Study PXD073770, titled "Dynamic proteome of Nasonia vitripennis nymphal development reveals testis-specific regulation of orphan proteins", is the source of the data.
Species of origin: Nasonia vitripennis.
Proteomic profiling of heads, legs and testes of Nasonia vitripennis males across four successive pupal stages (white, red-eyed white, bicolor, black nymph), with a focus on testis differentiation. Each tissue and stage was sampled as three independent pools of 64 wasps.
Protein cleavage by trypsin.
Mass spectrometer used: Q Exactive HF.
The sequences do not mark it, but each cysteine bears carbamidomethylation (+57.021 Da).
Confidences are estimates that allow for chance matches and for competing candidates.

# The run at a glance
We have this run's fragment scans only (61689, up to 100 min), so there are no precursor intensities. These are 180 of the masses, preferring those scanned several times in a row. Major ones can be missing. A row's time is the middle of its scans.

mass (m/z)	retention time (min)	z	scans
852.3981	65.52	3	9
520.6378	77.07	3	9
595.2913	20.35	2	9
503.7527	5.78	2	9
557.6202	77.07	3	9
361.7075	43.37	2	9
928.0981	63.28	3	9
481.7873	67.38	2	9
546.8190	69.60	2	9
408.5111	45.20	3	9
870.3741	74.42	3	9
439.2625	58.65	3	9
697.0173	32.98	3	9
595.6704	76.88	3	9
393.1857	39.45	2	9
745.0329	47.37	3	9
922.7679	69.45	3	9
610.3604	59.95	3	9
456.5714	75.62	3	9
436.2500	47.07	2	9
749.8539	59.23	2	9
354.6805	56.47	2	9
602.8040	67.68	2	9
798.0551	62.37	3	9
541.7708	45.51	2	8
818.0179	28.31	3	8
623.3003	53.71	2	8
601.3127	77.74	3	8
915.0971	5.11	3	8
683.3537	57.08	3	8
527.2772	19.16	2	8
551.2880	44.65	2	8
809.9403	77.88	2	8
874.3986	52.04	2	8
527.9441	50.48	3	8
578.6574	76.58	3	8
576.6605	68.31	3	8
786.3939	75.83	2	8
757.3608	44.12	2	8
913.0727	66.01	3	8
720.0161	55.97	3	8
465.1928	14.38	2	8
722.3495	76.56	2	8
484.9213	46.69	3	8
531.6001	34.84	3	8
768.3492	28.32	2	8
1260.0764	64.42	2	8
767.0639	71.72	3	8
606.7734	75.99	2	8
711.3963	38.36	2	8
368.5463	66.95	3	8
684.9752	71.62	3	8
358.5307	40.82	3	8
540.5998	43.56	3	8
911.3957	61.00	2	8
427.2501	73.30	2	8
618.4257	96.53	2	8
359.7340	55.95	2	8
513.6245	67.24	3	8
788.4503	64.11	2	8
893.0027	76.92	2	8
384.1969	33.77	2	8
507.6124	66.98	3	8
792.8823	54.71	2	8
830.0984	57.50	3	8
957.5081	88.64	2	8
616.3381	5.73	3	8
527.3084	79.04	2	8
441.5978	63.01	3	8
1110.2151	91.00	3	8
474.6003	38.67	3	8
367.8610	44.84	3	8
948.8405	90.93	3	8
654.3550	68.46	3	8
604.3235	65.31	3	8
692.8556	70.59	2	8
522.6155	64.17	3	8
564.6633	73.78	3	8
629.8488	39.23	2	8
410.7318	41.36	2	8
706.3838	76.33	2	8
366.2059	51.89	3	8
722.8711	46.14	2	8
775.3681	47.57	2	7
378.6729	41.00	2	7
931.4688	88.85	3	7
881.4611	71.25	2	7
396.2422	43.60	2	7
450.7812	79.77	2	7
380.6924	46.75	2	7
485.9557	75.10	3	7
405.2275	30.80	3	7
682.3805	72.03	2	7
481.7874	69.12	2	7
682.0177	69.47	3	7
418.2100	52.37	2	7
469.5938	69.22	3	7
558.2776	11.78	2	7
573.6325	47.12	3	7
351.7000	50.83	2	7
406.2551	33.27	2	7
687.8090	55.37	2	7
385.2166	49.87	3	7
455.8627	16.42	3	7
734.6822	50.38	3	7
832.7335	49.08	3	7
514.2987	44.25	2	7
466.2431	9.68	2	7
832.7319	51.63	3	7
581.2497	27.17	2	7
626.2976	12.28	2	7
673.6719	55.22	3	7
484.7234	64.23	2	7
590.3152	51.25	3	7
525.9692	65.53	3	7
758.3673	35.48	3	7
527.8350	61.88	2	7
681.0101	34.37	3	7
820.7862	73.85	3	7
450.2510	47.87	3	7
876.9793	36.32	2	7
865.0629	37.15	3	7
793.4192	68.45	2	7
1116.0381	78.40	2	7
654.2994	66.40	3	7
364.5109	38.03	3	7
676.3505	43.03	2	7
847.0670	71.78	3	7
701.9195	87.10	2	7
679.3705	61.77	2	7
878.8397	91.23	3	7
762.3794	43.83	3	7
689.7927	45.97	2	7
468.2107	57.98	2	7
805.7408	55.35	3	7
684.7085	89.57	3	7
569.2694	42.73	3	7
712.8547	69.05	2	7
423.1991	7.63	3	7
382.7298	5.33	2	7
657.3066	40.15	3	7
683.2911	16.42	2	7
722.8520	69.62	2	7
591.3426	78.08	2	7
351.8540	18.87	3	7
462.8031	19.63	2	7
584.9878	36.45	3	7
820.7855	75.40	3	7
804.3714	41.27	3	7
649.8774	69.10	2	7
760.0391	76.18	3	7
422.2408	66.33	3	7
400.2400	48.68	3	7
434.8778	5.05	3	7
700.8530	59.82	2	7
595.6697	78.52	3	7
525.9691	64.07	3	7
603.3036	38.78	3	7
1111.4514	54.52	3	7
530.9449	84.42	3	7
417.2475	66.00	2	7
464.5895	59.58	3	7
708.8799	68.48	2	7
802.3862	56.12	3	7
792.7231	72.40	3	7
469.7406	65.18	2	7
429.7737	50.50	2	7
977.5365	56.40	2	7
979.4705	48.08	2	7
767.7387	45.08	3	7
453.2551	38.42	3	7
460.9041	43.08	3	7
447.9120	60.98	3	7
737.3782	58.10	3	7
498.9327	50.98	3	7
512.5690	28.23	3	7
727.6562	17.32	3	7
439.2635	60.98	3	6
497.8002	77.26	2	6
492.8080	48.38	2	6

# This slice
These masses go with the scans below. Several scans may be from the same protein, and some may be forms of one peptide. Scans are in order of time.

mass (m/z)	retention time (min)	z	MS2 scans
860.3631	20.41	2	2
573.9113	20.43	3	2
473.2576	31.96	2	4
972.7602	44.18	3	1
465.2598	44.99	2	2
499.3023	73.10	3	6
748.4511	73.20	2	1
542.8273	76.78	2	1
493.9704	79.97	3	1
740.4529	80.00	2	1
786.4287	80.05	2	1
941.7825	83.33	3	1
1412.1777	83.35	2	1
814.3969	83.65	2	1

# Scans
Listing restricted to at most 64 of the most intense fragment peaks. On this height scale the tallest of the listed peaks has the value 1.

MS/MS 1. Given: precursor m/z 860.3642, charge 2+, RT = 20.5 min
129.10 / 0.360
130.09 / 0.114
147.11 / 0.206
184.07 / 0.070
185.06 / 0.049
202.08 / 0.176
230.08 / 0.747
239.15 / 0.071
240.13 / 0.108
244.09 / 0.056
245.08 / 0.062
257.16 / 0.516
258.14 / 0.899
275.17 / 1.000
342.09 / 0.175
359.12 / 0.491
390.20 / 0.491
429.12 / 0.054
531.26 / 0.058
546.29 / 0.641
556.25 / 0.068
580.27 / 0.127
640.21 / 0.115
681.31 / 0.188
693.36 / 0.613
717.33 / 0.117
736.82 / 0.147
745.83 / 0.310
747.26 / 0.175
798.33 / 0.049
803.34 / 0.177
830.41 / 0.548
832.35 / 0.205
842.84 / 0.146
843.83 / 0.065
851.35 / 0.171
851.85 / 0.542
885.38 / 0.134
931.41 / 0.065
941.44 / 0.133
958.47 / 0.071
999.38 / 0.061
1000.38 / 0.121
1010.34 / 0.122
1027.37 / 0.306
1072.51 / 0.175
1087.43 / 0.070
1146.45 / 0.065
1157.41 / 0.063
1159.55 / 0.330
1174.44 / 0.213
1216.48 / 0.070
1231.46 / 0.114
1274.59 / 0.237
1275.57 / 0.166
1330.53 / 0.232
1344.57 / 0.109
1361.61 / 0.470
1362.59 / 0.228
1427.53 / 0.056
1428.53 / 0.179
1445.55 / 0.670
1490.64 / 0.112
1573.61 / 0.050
First choice: NDESDSNQHFGVDQK
Reliability: 0.99
Fragment matches: 129.10 y1-H2O | 130.09 y1-NH3 | 147.11 y1 | 202.08 a2 | 230.08 b2 | 244.09 int DQ | 245.08 int DE | 257.16 y2-H2O | 258.14 y2-NH3 | 275.17 y2 | 342.09 b3-NH3 | 359.12 b3 | 390.20 y3 | 429.12 b4-NH3 | 546.29 y5 | 580.27 y10++ | 681.31 y12++ | 693.36 y6 | 736.82 y13-H2O++ | 745.83 y13++ | 803.34 y14++ | 830.41 y7 | 851.35 precursor-H2O++ | 851.85 precursor-NH3++ | 941.44 y8-NH3 | 958.47 y8 | 999.38 a9 | 1010.34 b9-NH3 | 1027.37 b9 | 1072.51 y9 | 1146.45 a10 | 1157.41 b10-NH3 | 1159.55 y10 | 1174.44 b10 | 1231.46 b11 | 1330.53 b12 | 1344.57 y12-NH3 | 1361.61 y12 | 1427.53 b13-H2O | 1428.53 b13-NH3 | 1445.55 b13 | 1490.64 y13 | 1573.61 b14

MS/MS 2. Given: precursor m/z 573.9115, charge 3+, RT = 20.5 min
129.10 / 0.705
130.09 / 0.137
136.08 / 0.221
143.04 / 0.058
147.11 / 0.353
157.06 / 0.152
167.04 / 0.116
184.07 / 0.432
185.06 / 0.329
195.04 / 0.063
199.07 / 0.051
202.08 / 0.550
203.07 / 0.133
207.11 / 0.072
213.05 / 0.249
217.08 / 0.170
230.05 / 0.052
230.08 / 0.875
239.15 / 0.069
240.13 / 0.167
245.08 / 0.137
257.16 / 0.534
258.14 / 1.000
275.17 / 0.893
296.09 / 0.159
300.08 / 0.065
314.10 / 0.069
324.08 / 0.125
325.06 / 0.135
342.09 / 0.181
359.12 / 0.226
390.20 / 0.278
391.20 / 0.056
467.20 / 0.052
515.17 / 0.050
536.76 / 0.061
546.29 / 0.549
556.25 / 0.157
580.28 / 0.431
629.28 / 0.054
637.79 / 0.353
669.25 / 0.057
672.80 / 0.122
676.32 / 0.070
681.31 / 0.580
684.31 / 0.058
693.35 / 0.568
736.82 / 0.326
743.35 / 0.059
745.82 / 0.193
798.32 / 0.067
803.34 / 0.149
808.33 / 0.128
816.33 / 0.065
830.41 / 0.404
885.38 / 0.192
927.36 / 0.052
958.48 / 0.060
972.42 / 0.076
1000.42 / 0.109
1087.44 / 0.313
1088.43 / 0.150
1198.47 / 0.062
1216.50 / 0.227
The same neutral mass as scan 1, in a different charge state and at about the same time. The peaks in common include scan 1's y5, y6, y7, y8, y10++, y12++, y13++ and y14++.
First choice: NDESDSNQHFGVDQK
Reliability: 0.99
Fragment matches: 129.10 y1-H2O | 130.09 y1-NH3 | 147.11 y1 | 185.06 int SD-H2O | 199.07 int ES-H2O | 202.08 a2 | 203.07 int SD | 213.05 b2-NH3 | 217.08 int ES | 230.08 b2 | 245.08 int DE | 257.16 y2-H2O | 258.14 y2-NH3 | 275.17 y2 | 342.09 b3-NH3 | 359.12 b3 | 390.20 y3 | 467.20 int SNQH | 536.76 y9++ | 546.29 y5 | 580.28 y10++ | 629.28 y11-NH3++ | 637.79 y11++ | 672.80 y12-NH3++ | 676.32 y6-NH3 | 681.31 y12++ | 693.35 y6 | 736.82 y13-H2O++ | 745.82 y13++ | 803.34 y14++ | 830.41 y7 | 958.48 y8

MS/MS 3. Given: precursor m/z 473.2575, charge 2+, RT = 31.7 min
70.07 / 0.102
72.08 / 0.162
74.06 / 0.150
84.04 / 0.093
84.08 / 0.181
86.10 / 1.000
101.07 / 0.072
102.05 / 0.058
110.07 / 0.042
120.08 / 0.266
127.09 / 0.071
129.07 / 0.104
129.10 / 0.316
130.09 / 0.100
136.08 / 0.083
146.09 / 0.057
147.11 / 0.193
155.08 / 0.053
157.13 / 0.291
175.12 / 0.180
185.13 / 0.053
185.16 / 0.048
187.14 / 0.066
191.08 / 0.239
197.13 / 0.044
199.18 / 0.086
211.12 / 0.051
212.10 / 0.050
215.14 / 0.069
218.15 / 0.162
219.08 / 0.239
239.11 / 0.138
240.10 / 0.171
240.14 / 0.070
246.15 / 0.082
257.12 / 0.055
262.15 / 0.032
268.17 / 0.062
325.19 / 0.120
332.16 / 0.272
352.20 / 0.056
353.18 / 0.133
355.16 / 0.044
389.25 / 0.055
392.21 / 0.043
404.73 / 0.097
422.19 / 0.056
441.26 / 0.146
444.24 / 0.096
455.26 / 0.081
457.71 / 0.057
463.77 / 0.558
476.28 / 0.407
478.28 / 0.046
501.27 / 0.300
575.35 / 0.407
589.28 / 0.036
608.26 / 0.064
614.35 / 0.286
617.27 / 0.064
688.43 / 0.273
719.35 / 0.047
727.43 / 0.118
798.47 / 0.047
First choice: M[Oxidation]ALLGPEAK
Reliability: 0.99
Fragment matches: 70.07 Imm-P | 84.04 Imm-E-H2O | 84.08 Imm-K-NH3 | 86.10 Imm-L/I | 102.05 Imm-E | 129.10 y1-H2O | 130.09 y1-NH3 | 147.11 y1 | 155.08 b2-CH4SO | 191.08 a2 | 218.15 y2 | 219.08 b2 | 268.17 b3-CH4SO | 332.16 b3 | 355.16 int GPEA | 441.26 precursor-CH4SO++ | 444.24 y4 | 501.27 y5 | 614.35 y6 | 727.43 y7 | 798.47 y8
Likely co-fragmented peptide: QQIVSTLR (2+, m/z 472.78): 175.12 y1 | 257.12 b2 | 389.25 y3 | 476.28 y4 | 575.35 y5 | 688.43 y6

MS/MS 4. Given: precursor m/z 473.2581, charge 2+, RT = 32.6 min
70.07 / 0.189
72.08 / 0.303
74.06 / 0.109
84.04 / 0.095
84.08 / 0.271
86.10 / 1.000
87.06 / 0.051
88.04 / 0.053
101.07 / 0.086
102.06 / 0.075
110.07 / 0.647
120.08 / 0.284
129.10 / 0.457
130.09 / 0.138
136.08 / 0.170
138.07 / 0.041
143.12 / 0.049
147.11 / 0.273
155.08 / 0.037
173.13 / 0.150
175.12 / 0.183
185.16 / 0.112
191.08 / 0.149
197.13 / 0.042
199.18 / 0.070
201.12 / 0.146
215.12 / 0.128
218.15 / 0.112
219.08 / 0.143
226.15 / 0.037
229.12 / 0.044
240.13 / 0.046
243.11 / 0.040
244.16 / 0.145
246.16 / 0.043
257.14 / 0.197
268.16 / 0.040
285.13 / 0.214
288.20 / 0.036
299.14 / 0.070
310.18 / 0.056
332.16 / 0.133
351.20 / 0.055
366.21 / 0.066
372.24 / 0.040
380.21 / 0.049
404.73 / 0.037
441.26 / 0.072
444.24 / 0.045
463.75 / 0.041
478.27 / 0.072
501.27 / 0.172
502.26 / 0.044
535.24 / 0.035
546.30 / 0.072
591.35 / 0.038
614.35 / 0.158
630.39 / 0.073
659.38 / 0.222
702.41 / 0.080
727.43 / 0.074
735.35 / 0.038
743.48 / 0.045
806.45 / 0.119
The same precursor as scan 3. Shared peaks include that scan's b2, b3, y1, y2, y4, y5, y6 and y7.
First choice: M[Oxidation]ALLGPEAK
Reliability: 0.99
Fragment matches: 70.07 Imm-P | 84.04 Imm-E-H2O | 84.08 Imm-K-NH3 | 86.10 Imm-L/I | 102.06 Imm-E | 129.10 y1-H2O | 130.09 y1-NH3 | 147.11 y1 | 155.08 b2-CH4SO | 191.08 a2 | 201.12 y2-NH3 | 218.15 y2 | 219.08 b2 | 268.16 b3-CH4SO | 332.16 b3 | 441.26 precursor-CH4SO++ | 444.24 y4 | 501.27 y5 | 502.26 b5 | 614.35 y6 | 727.43 y7

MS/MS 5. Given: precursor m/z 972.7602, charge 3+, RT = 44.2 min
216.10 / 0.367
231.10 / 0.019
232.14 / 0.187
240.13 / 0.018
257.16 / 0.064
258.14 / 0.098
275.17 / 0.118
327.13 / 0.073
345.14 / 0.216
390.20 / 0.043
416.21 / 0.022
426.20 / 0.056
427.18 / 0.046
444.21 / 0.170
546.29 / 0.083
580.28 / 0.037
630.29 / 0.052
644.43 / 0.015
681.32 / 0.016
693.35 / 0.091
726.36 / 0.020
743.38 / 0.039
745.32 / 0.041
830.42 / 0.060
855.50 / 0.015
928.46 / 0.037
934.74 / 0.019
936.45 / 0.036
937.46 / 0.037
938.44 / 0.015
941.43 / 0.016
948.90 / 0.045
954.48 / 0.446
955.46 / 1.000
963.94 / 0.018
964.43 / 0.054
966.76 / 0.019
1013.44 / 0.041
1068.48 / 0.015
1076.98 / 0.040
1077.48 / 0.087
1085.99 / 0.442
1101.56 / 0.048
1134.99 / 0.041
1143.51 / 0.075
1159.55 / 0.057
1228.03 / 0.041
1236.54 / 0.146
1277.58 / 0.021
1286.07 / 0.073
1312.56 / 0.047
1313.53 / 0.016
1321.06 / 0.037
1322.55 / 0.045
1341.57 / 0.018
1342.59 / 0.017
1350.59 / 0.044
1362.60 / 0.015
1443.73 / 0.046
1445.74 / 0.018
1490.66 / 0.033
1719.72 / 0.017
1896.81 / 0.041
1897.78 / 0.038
First choice: NTEVWDPEPKNDESDSNQHFGVDQK isolated at M+1
Reliability: 0.99
Fragment matches: 216.10 b2 | 231.10 int TE | 257.16 y2-H2O | 258.14 y2-NH3 | 275.17 y2 | 327.13 b3-H2O | 345.14 b3 | 390.20 y3 | 416.21 a4 | 426.20 b4-H2O | 427.18 b4-NH3 | 444.21 b4 | 546.29 y5 | 580.28 y10++ | 630.29 b5 | 681.32 y12++ | 693.35 y6 | 745.32 b6 | 830.42 y7 | 941.43 y8-NH3 | 963.94 y17-H2O++ | 964.43 y17-NH3++ | 966.76 precursor-NH3+++ | 1068.48 b9 | 1076.98 y19-H2O++ | 1077.48 y19-NH3++ | 1085.99 y19++ | 1134.99 y20-NH3++ | 1143.51 y20++ | 1159.55 y10 | 1228.03 y21-NH3++ | 1236.54 y21++ | 1277.58 y22-NH3++ | 1286.07 y22++ | 1312.56 b23-NH3++ | 1321.06 b23++ | 1341.57 y23-H2O++ | 1350.59 y23++ | 1490.66 y13 | 1719.72 y15

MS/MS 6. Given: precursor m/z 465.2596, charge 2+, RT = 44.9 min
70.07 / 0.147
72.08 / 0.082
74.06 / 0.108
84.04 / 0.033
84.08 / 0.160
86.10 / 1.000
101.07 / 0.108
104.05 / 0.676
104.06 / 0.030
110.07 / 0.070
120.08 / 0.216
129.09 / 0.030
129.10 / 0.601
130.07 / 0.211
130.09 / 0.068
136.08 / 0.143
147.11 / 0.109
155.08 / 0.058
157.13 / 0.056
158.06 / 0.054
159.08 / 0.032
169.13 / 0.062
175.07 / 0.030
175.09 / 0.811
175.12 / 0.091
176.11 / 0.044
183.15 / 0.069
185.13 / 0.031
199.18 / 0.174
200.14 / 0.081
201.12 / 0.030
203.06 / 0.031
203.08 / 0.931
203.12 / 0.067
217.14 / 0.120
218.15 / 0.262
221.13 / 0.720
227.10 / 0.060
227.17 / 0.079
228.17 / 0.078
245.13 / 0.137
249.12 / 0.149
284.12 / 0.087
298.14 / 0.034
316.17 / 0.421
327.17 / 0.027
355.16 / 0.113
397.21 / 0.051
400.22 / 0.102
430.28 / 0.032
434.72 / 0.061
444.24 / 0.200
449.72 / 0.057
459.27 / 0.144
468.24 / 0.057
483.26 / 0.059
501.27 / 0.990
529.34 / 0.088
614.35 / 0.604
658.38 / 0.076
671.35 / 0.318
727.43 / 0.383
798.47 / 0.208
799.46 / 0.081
Against scan 3, the neutral mass is about 16.00 Da lighter. Shared peaks include scan 3's y1, y2, y4, y5, y6, y7 and y8. Shifted by that mass: that scan's b2 to 203.08, b3 to 316.17.
First choice: MALLGPEAK
Reliability: 0.99
Fragment matches: 70.07 Imm-P | 84.04 Imm-E-H2O | 84.08 Imm-K-NH3 | 86.10 Imm-L/I | 104.05 Imm-M | 129.10 y1-H2O | 130.09 y1-NH3 | 147.11 y1 | 155.08 int GP | 157.13 int AL-CO | 175.09 a2 | 185.13 int AL | 199.18 int LL-CO | 200.14 y2-H2O | 201.12 y2-NH3 | 203.08 b2 | 218.15 y2 | 227.10 int PE | 227.17 int LL | 284.12 int GPE | 316.17 b3 | 355.16 int GPEA | 397.21 int LGPE | 444.24 y4 | 483.26 y5-H2O | 501.27 y5 | 614.35 y6 | 727.43 y7 | 798.47 y8

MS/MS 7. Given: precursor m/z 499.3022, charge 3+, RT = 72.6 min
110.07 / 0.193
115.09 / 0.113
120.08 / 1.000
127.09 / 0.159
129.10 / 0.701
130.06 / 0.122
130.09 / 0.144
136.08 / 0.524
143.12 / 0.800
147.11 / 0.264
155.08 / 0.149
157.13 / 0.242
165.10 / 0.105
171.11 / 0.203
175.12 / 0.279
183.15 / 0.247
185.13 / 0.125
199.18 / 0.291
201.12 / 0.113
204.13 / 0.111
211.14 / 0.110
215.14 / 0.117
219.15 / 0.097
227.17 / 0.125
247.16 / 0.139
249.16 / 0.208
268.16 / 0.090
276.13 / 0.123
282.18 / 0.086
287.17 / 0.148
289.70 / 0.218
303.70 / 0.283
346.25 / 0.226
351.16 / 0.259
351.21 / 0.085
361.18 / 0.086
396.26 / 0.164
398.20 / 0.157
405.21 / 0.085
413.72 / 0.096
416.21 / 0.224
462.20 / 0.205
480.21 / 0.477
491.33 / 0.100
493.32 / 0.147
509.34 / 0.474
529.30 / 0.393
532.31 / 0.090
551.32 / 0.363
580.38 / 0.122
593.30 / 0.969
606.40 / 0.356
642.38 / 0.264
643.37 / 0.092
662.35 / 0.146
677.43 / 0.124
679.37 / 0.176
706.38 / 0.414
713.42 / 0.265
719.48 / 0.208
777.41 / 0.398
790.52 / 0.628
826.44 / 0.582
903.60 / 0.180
First choice: GPIKIPIALLEM[Oxidation]GK
Reliability: 0.99
Fragment matches: 127.09 a2 | 129.10 y1-H2O | 130.09 y1-NH3 | 147.11 y1 | 155.08 b2 | 204.13 y2 | 268.16 b3 | 282.18 int PIA | 287.17 y3-CH4SO | 303.70 b6++ | 396.26 b4 | 416.21 y4-CH4SO | 462.20 y4-H2O | 480.21 y4 | 491.33 b5-H2O | 509.34 b5 | 529.30 y5-CH4SO | 593.30 y5 | 606.40 b6 | 642.38 y6-CH4SO | 706.38 y6 | 713.42 y7-CH4SO | 719.48 b7 | 777.41 y7 | 790.52 b8 | 903.60 b9

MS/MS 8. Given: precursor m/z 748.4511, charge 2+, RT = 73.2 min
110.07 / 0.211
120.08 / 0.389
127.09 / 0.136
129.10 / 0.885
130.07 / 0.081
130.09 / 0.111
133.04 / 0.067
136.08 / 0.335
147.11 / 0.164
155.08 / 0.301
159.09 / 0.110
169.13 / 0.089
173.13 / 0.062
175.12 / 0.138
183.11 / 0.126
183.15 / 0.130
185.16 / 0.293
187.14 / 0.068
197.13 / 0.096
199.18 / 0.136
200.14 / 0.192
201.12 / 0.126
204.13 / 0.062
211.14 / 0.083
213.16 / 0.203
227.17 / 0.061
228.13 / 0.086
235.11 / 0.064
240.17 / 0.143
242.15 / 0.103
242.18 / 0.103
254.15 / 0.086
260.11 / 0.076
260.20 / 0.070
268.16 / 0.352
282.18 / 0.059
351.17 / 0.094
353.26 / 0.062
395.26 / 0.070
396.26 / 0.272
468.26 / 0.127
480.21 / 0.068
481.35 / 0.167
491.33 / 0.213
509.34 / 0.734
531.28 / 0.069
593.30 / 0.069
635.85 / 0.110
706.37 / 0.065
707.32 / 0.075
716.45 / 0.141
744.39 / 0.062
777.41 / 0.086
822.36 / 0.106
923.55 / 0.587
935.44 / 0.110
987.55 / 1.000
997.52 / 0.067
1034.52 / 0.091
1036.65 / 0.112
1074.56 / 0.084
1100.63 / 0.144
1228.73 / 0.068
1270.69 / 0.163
The same neutral mass as scan 7, in a different charge state. Recurring here: that scan's b3, b4, b5, y1, y2, y4, y5 and y7.
First choice: GPIKIPIALLEM[Oxidation]GK
Reliability: 0.99
Fragment matches: 127.09 a2 | 129.10 y1-H2O | 130.09 y1-NH3 | 147.11 y1 | 155.08 b2 | 204.13 y2 | 240.17 a3 | 268.16 b3 | 282.18 int PIA | 351.17 y3 | 395.26 int IPIA | 396.26 b4 | 480.21 y4 | 481.35 a5 | 491.33 b5-H2O | 509.34 b5 | 593.30 y5 | 716.45 precursor-CH4SO++ | 777.41 y7 | 923.55 y9-CH4SO | 987.55 y9 | 1100.63 y10 | 1228.73 y11

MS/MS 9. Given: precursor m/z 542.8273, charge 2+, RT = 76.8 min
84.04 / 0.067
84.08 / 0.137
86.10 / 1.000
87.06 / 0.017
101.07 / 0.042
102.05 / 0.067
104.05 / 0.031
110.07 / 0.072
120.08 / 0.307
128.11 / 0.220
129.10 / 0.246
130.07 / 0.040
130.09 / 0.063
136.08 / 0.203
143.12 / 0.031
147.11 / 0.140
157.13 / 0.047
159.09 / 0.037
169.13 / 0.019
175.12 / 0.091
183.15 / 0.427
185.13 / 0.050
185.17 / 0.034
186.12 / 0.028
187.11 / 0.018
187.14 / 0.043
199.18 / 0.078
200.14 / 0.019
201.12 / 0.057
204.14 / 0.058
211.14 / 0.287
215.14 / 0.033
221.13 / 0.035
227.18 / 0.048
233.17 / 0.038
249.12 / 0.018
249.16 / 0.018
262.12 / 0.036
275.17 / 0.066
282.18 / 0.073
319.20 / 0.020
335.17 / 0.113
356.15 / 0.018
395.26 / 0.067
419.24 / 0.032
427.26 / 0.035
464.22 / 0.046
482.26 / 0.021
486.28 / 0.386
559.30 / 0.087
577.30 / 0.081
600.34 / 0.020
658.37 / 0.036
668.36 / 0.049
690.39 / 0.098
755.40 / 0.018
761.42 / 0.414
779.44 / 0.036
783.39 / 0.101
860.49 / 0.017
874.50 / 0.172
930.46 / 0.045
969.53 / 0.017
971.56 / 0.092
First choice: IPIALLEMGK
Reliability: 0.99
Fragment matches: 84.04 Imm-E-H2O | 84.08 Imm-K-NH3 | 86.10 Imm-L/I | 102.05 Imm-E | 104.05 Imm-M | 129.10 y1-H2O | 130.09 y1-NH3 | 147.11 y1 | 157.13 int IA-CO | 183.15 a2 | 185.13 int IA | 186.12 y2-H2O | 187.11 y2-NH3 | 199.18 int LL-CO | 204.14 y2 | 211.14 b2 | 227.18 int LL | 282.18 int PIA | 335.17 y3 | 395.26 b4 | 427.26 int ALLE | 486.28 y9++ | 577.30 y5 | 690.39 y6 | 761.42 y7 | 874.50 y8 | 971.56 y9
Likely co-fragmented peptide: RLQDLETLVWTPR (3+, m/z 542.97): 175.12 y1 | 559.30 y4 | 658.37 y5 | 755.40 b6 | 969.53 b8

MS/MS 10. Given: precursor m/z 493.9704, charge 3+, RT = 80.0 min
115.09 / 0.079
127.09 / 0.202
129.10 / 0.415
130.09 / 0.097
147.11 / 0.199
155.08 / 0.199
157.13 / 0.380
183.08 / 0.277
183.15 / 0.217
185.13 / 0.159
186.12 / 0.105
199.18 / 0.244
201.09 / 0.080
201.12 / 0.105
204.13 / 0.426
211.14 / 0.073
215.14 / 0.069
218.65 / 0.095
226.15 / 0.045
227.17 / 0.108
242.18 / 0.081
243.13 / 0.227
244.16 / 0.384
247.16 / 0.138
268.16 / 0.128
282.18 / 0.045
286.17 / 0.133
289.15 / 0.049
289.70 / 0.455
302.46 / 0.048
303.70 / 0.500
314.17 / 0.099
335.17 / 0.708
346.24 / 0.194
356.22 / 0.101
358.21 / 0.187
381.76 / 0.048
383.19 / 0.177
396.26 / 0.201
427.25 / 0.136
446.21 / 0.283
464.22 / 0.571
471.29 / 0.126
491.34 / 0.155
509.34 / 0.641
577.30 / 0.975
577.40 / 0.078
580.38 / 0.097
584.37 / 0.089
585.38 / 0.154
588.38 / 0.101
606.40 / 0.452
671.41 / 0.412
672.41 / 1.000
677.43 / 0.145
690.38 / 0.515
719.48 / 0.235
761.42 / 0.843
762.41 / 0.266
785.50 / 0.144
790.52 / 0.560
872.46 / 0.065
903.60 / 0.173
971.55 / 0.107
Against scan 7, this peptide measures about 16.00 Da lighter. Recurring here: that scan's b5, b6, b6++, b7, b8, b9, y1 and y2. Shifted by that mass: scan 7's y4 to 464.22, y5 to 577.30, y6 to 690.38, y7 to 761.42.
First choice: GPIKIPIALLEMGK
Reliability: 0.99
Fragment matches: 127.09 a2 | 129.10 y1-H2O | 130.09 y1-NH3 | 147.11 y1 | 155.08 b2 | 157.13 int IA-CO | 183.15 int PI-CO | 185.13 int IA | 186.12 y2-H2O | 199.18 int LL-CO | 204.13 y2 | 211.14 int PI | 215.14 int LE-CO | 227.17 int LL | 242.18 int IK | 243.13 int LE | 268.16 b3 | 282.18 int PIA | 289.15 y5++ | 303.70 b6++ | 335.17 y3 | 356.22 int LLE | 396.26 b4 | 427.25 int ALLE | 446.21 y4-H2O | 464.22 y4 | 491.34 b5-H2O | 509.34 b5 | 577.30 y5 | 588.38 b6-H2O | 606.40 b6 | 690.38 y6 | 719.48 b7 | 761.42 y7 | 790.52 b8 | 903.60 b9 | 971.55 y9

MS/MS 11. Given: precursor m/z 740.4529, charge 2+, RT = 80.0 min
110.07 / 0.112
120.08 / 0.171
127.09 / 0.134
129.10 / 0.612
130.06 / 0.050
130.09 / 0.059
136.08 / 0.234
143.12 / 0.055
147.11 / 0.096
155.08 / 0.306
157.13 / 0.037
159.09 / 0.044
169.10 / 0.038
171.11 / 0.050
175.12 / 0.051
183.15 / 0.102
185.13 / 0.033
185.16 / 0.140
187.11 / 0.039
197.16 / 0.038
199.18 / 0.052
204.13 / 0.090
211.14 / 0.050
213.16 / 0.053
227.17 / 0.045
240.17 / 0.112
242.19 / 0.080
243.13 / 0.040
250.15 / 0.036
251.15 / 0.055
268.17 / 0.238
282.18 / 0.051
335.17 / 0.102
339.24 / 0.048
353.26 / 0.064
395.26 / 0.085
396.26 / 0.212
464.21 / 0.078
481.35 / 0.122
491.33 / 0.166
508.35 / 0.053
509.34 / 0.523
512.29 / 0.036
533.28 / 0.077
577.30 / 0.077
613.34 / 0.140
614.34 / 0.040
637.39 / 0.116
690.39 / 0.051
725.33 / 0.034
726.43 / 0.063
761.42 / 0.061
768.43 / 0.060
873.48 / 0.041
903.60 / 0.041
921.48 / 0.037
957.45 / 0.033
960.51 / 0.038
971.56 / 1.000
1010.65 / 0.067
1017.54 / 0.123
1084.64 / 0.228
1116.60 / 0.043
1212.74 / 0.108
The same neutral mass as scan 10, at another charge and at about the same time. Recurring here: that scan's b9, y1, y2, y3, y4, y5, y7 and y9.
First choice: GPIKIPIALLEMGK
Reliability: 0.99
Fragment matches: 127.09 a2 | 129.10 y1-H2O | 130.09 y1-NH3 | 147.11 y1 | 155.08 b2 | 157.13 int IA-CO | 183.15 int PI-CO | 185.13 int IA | 187.11 y2-NH3 | 199.18 int LL-CO | 204.13 y2 | 211.14 int PI | 227.17 int LL | 240.17 a3 | 242.19 int IK | 243.13 int LE | 250.15 b3-H2O | 268.17 b3 | 282.18 int PIA | 335.17 y3 | 339.24 int PIK | 395.26 int IPIA | 396.26 b4 | 464.21 y4 | 481.35 a5 | 491.33 b5-H2O | 508.35 int PIALL | 509.34 b5 | 577.30 y5 | 637.39 int PIALLE | 761.42 y7 | 903.60 b9 | 971.56 y9 | 1084.64 y10 | 1212.74 y11
Likely co-fragmented peptide: VLDNEKIYQVGSFITSHLR (3+, m/z 740.40): 175.12 y1 | 213.16 b2 | 512.29 y4 | 613.34 y5 | 726.43 y6 | 1017.54 y9

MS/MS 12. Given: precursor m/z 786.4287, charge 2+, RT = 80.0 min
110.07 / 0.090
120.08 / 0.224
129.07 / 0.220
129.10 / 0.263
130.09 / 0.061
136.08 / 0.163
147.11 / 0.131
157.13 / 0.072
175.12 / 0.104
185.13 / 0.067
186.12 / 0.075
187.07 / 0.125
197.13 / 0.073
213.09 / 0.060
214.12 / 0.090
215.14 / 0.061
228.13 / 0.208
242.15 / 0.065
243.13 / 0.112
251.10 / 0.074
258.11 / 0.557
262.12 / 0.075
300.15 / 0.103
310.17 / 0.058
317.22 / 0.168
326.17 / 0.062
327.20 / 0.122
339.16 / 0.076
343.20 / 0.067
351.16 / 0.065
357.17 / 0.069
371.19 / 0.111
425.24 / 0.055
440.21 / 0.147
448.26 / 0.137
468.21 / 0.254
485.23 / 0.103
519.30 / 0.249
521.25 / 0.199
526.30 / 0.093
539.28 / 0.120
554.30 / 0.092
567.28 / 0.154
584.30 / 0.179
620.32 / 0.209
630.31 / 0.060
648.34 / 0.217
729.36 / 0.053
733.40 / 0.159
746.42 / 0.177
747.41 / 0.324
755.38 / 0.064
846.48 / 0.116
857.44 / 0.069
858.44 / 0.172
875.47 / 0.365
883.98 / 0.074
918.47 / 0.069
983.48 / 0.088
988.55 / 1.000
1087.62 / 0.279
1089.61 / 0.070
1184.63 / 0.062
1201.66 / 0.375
First choice: AGELNVLQVEAMGLK
Reliability: 0.99
Fragment matches: 129.07 b2 | 129.10 y1-H2O | 130.09 y1-NH3 | 147.11 y1 | 186.12 int NV-CO | 187.07 int GE | 214.12 int NV | 215.14 int EL-CO | 228.13 int LN | 242.15 int LQ | 243.13 int EL | 258.11 b3 | 300.15 int GEL | 317.22 y3 | 327.20 int LNV | 339.16 int ELN-H2O | 343.20 a4 | 357.17 int ELN | 371.19 b4 | 448.26 y4 | 468.21 b5-NH3 | 485.23 b5 | 519.30 y5 | 567.28 b6-NH3 | 584.30 b6 | 648.34 y6 | 747.41 y7 | 858.44 y8-NH3 | 875.47 y8 | 988.55 y9 | 1087.62 y10 | 1184.63 y11-NH3 | 1201.66 y11

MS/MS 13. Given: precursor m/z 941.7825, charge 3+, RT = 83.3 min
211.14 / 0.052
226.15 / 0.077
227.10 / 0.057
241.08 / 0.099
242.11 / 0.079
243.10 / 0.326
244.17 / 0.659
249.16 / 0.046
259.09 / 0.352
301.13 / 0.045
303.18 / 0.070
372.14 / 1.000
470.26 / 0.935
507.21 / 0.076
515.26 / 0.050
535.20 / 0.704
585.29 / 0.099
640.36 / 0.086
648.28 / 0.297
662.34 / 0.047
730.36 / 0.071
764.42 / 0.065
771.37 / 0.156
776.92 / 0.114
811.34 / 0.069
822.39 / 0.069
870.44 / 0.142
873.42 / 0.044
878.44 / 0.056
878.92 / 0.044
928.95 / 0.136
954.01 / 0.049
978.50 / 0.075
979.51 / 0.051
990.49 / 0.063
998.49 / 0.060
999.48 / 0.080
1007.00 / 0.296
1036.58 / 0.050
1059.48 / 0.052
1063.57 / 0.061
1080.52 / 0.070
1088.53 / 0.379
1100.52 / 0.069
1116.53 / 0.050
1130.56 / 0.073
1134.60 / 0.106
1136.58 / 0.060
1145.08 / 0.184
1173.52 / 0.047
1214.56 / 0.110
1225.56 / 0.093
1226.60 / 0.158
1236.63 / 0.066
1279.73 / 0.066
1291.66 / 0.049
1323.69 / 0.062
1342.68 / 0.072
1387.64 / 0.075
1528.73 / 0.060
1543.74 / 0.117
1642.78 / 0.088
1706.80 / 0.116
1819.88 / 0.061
First choice: [Acetyl]-AEEYLYGVTLNGEKNTEVWDPEPK
Reliability: 0.99
Fragment matches: 226.15 y2-H2O | 227.10 int PE | 241.08 int EE-H2O | 243.10 b2 | 244.17 y2 | 259.09 int EE | 372.14 b3 | 470.26 y4 | 507.21 a4 | 535.20 b4 | 585.29 y5 | 648.28 b5 | 771.37 y6 | 811.34 b6 | 870.44 y7 | 878.44 y15++ | 928.95 y16++ | 978.50 y17++ | 998.49 y18-NH3++ | 999.48 y8 | 1007.00 y18++ | 1088.53 y19++ | 1100.52 y9 | 1145.08 y20++ | 1214.56 y10 | 1226.60 y21++ | 1342.68 y11 | 1528.73 y13 | 1642.78 y14 | 1706.80 b15-NH3

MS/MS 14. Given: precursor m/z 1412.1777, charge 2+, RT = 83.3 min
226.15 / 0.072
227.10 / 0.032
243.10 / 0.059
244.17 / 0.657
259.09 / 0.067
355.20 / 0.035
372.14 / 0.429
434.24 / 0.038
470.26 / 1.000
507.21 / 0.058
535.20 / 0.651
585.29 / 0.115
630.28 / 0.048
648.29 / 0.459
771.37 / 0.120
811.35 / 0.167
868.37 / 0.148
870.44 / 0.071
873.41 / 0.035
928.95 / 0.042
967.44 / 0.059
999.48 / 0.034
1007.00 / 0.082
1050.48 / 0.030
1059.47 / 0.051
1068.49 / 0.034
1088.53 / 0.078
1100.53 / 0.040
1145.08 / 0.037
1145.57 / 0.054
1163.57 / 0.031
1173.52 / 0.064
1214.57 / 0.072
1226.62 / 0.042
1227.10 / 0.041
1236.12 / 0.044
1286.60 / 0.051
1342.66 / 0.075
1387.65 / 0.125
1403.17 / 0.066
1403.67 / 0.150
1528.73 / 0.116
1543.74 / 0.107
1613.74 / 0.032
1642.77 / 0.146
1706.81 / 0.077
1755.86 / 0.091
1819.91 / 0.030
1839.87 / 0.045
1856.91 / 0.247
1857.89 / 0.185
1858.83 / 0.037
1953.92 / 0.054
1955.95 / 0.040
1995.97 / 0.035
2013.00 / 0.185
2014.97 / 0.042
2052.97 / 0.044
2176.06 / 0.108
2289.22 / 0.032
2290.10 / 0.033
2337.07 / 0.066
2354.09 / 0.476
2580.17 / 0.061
Same neutral mass as scan 13, in a different charge state and at about the same time. The peaks in common include scan 13's y11, y13, y14, y16++, y18++, y19++, y20++ and y21++.
First choice: [Acetyl]-AEEYLYGVTLNGEKNTEVWDPEPK
Reliability: 0.99
Fragment matches: 226.15 y2-H2O | 227.10 int PE | 243.10 b2 | 244.17 y2 | 259.09 int EE | 355.20 y3-H2O | 372.14 b3 | 470.26 y4 | 507.21 a4 | 535.20 b4 | 585.29 y5 | 630.28 b5-H2O | 648.29 b5 | 771.37 y6 | 811.35 b6 | 868.37 b7 | 870.44 y7 | 928.95 y16++ | 967.44 b8 | 999.48 y8 | 1007.00 y18++ | 1050.48 b9-H2O | 1068.49 b9 | 1088.53 y19++ | 1100.53 y9 | 1145.08 y20++ | 1163.57 b10-H2O | 1214.57 y10 | 1226.62 y21++ | 1342.66 y11 | 1403.17 precursor-H2O++ | 1403.67 precursor-NH3++ | 1528.73 y13 | 1642.77 y14 | 1706.81 b15-NH3 | 1755.86 y15 | 1839.87 y16-NH3 | 1856.91 y16 | 1953.92 b17 | 1995.97 y18-NH3 | 2013.00 y18 | 2052.97 b18 | 2176.06 y19 | 2337.07 b20-NH3 | 2354.09 b20 | 2580.17 b22

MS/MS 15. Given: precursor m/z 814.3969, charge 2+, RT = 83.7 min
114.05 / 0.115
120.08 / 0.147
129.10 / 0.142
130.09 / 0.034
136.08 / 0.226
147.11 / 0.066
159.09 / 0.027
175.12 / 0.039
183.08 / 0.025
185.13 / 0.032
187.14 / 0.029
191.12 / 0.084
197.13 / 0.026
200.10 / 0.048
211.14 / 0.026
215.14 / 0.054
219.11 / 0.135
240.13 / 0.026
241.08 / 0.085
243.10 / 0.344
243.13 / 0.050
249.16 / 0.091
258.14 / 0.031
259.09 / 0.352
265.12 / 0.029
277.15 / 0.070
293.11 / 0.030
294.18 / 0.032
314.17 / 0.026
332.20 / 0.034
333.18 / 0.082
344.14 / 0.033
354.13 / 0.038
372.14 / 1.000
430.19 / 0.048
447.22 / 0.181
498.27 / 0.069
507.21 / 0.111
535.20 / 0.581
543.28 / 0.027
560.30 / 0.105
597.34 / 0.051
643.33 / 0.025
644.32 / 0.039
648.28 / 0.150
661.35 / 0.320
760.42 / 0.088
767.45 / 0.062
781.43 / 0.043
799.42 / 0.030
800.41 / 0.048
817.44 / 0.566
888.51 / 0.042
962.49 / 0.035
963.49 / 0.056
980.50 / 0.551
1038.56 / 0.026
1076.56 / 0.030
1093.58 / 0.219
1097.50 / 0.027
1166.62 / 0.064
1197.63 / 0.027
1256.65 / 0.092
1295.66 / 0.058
Compared with scan 13, this peptide measures about 1195.55 Da lighter. Shared peaks include that scan's b2, b3, b4 and b5. Moved by the same mass: scan 13's y13 to 333.18 (y3 here), y14 to 447.22 (y4 here).
First choice: [Acetyl]-AEEYLYGVTLNGEK
Reliability: 0.99
Fragment matches: 114.05 b1 | 129.10 y1-H2O | 130.09 y1-NH3 | 136.08 Imm-Y | 147.11 y1 | 187.14 int TL-CO | 197.13 int TL-H2O | 215.14 int TL | 241.08 int EE-H2O | 243.10 b2 | 249.16 int YL-CO | 258.14 y2-H2O | 259.09 int EE | 265.12 int EY-CO | 277.15 int YL | 293.11 int EY | 333.18 y3 | 344.14 a3 | 354.13 b3-H2O | 372.14 b3 | 430.19 y4-NH3 | 447.22 y4 | 507.21 a4 | 535.20 b4 | 543.28 y5-NH3 | 560.30 y5 | 643.33 y6-H2O | 644.32 y6-NH3 | 648.28 b5 | 661.35 y6 | 760.42 y7 | 799.42 y8-H2O | 800.41 y8-NH3 | 817.44 y8 | 962.49 y9-H2O | 980.50 y9 | 1076.56 y10-NH3 | 1093.58 y10 | 1256.65 y11

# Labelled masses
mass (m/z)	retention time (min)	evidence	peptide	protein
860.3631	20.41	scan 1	NDESDSNQHFGVDQK	Nucleoplasmin core domain-containing protein (A0A7M7T9Y9)
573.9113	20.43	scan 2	NDESDSNQHFGVDQK	Nucleoplasmin core domain-containing protein (A0A7M7T9Y9)
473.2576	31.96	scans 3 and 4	M[Oxidation]ALLGPEAK	Nucleoplasmin core domain-containing protein (A0A7M7T9Y9)
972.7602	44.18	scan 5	NTEVWDPEPKNDESDSNQHFGVDQK isolated at M+1	Nucleoplasmin core domain-containing protein (A0A7M7T9Y9)
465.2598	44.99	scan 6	MALLGPEAK	Nucleoplasmin core domain-containing protein (A0A7M7T9Y9)
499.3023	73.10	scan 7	GPIKIPIALLEM[Oxidation]GK	Nucleoplasmin core domain-containing protein (A0A7M7T9Y9)
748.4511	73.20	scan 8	GPIKIPIALLEM[Oxidation]GK	Nucleoplasmin core domain-containing protein (A0A7M7T9Y9)
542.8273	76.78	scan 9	IPIALLEMGK	Nucleoplasmin core domain-containing protein (A0A7M7T9Y9)
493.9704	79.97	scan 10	GPIKIPIALLEMGK	Nucleoplasmin core domain-containing protein (A0A7M7T9Y9)
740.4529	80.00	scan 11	GPIKIPIALLEMGK	Nucleoplasmin core domain-containing protein (A0A7M7T9Y9)
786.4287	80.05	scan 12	AGELNVLQVEAMGLK	Nucleoplasmin core domain-containing protein (A0A7M7T9Y9)
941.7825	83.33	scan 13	[Acetyl]-AEEYLYGVTLNGEKNTEVWDPEPK	Nucleoplasmin core domain-containing protein (A0A7M7T9Y9)
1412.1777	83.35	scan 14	[Acetyl]-AEEYLYGVTLNGEKNTEVWDPEPK	Nucleoplasmin core domain-containing protein (A0A7M7T9Y9)
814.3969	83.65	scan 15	[Acetyl]-AEEYLYGVTLNGEK	Nucleoplasmin core domain-containing protein (A0A7M7T9Y9)

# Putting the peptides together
- Scans 1, 2, 3, 4, 5, 6, 7, 8, 9, 10, 11, 12, 13, 14 and 15: 8 peptides of Nucleoplasmin core domain-containing protein (A0A7M7T9Y9). These scans cover residues 2-40 and 45-82 of its 185 residues.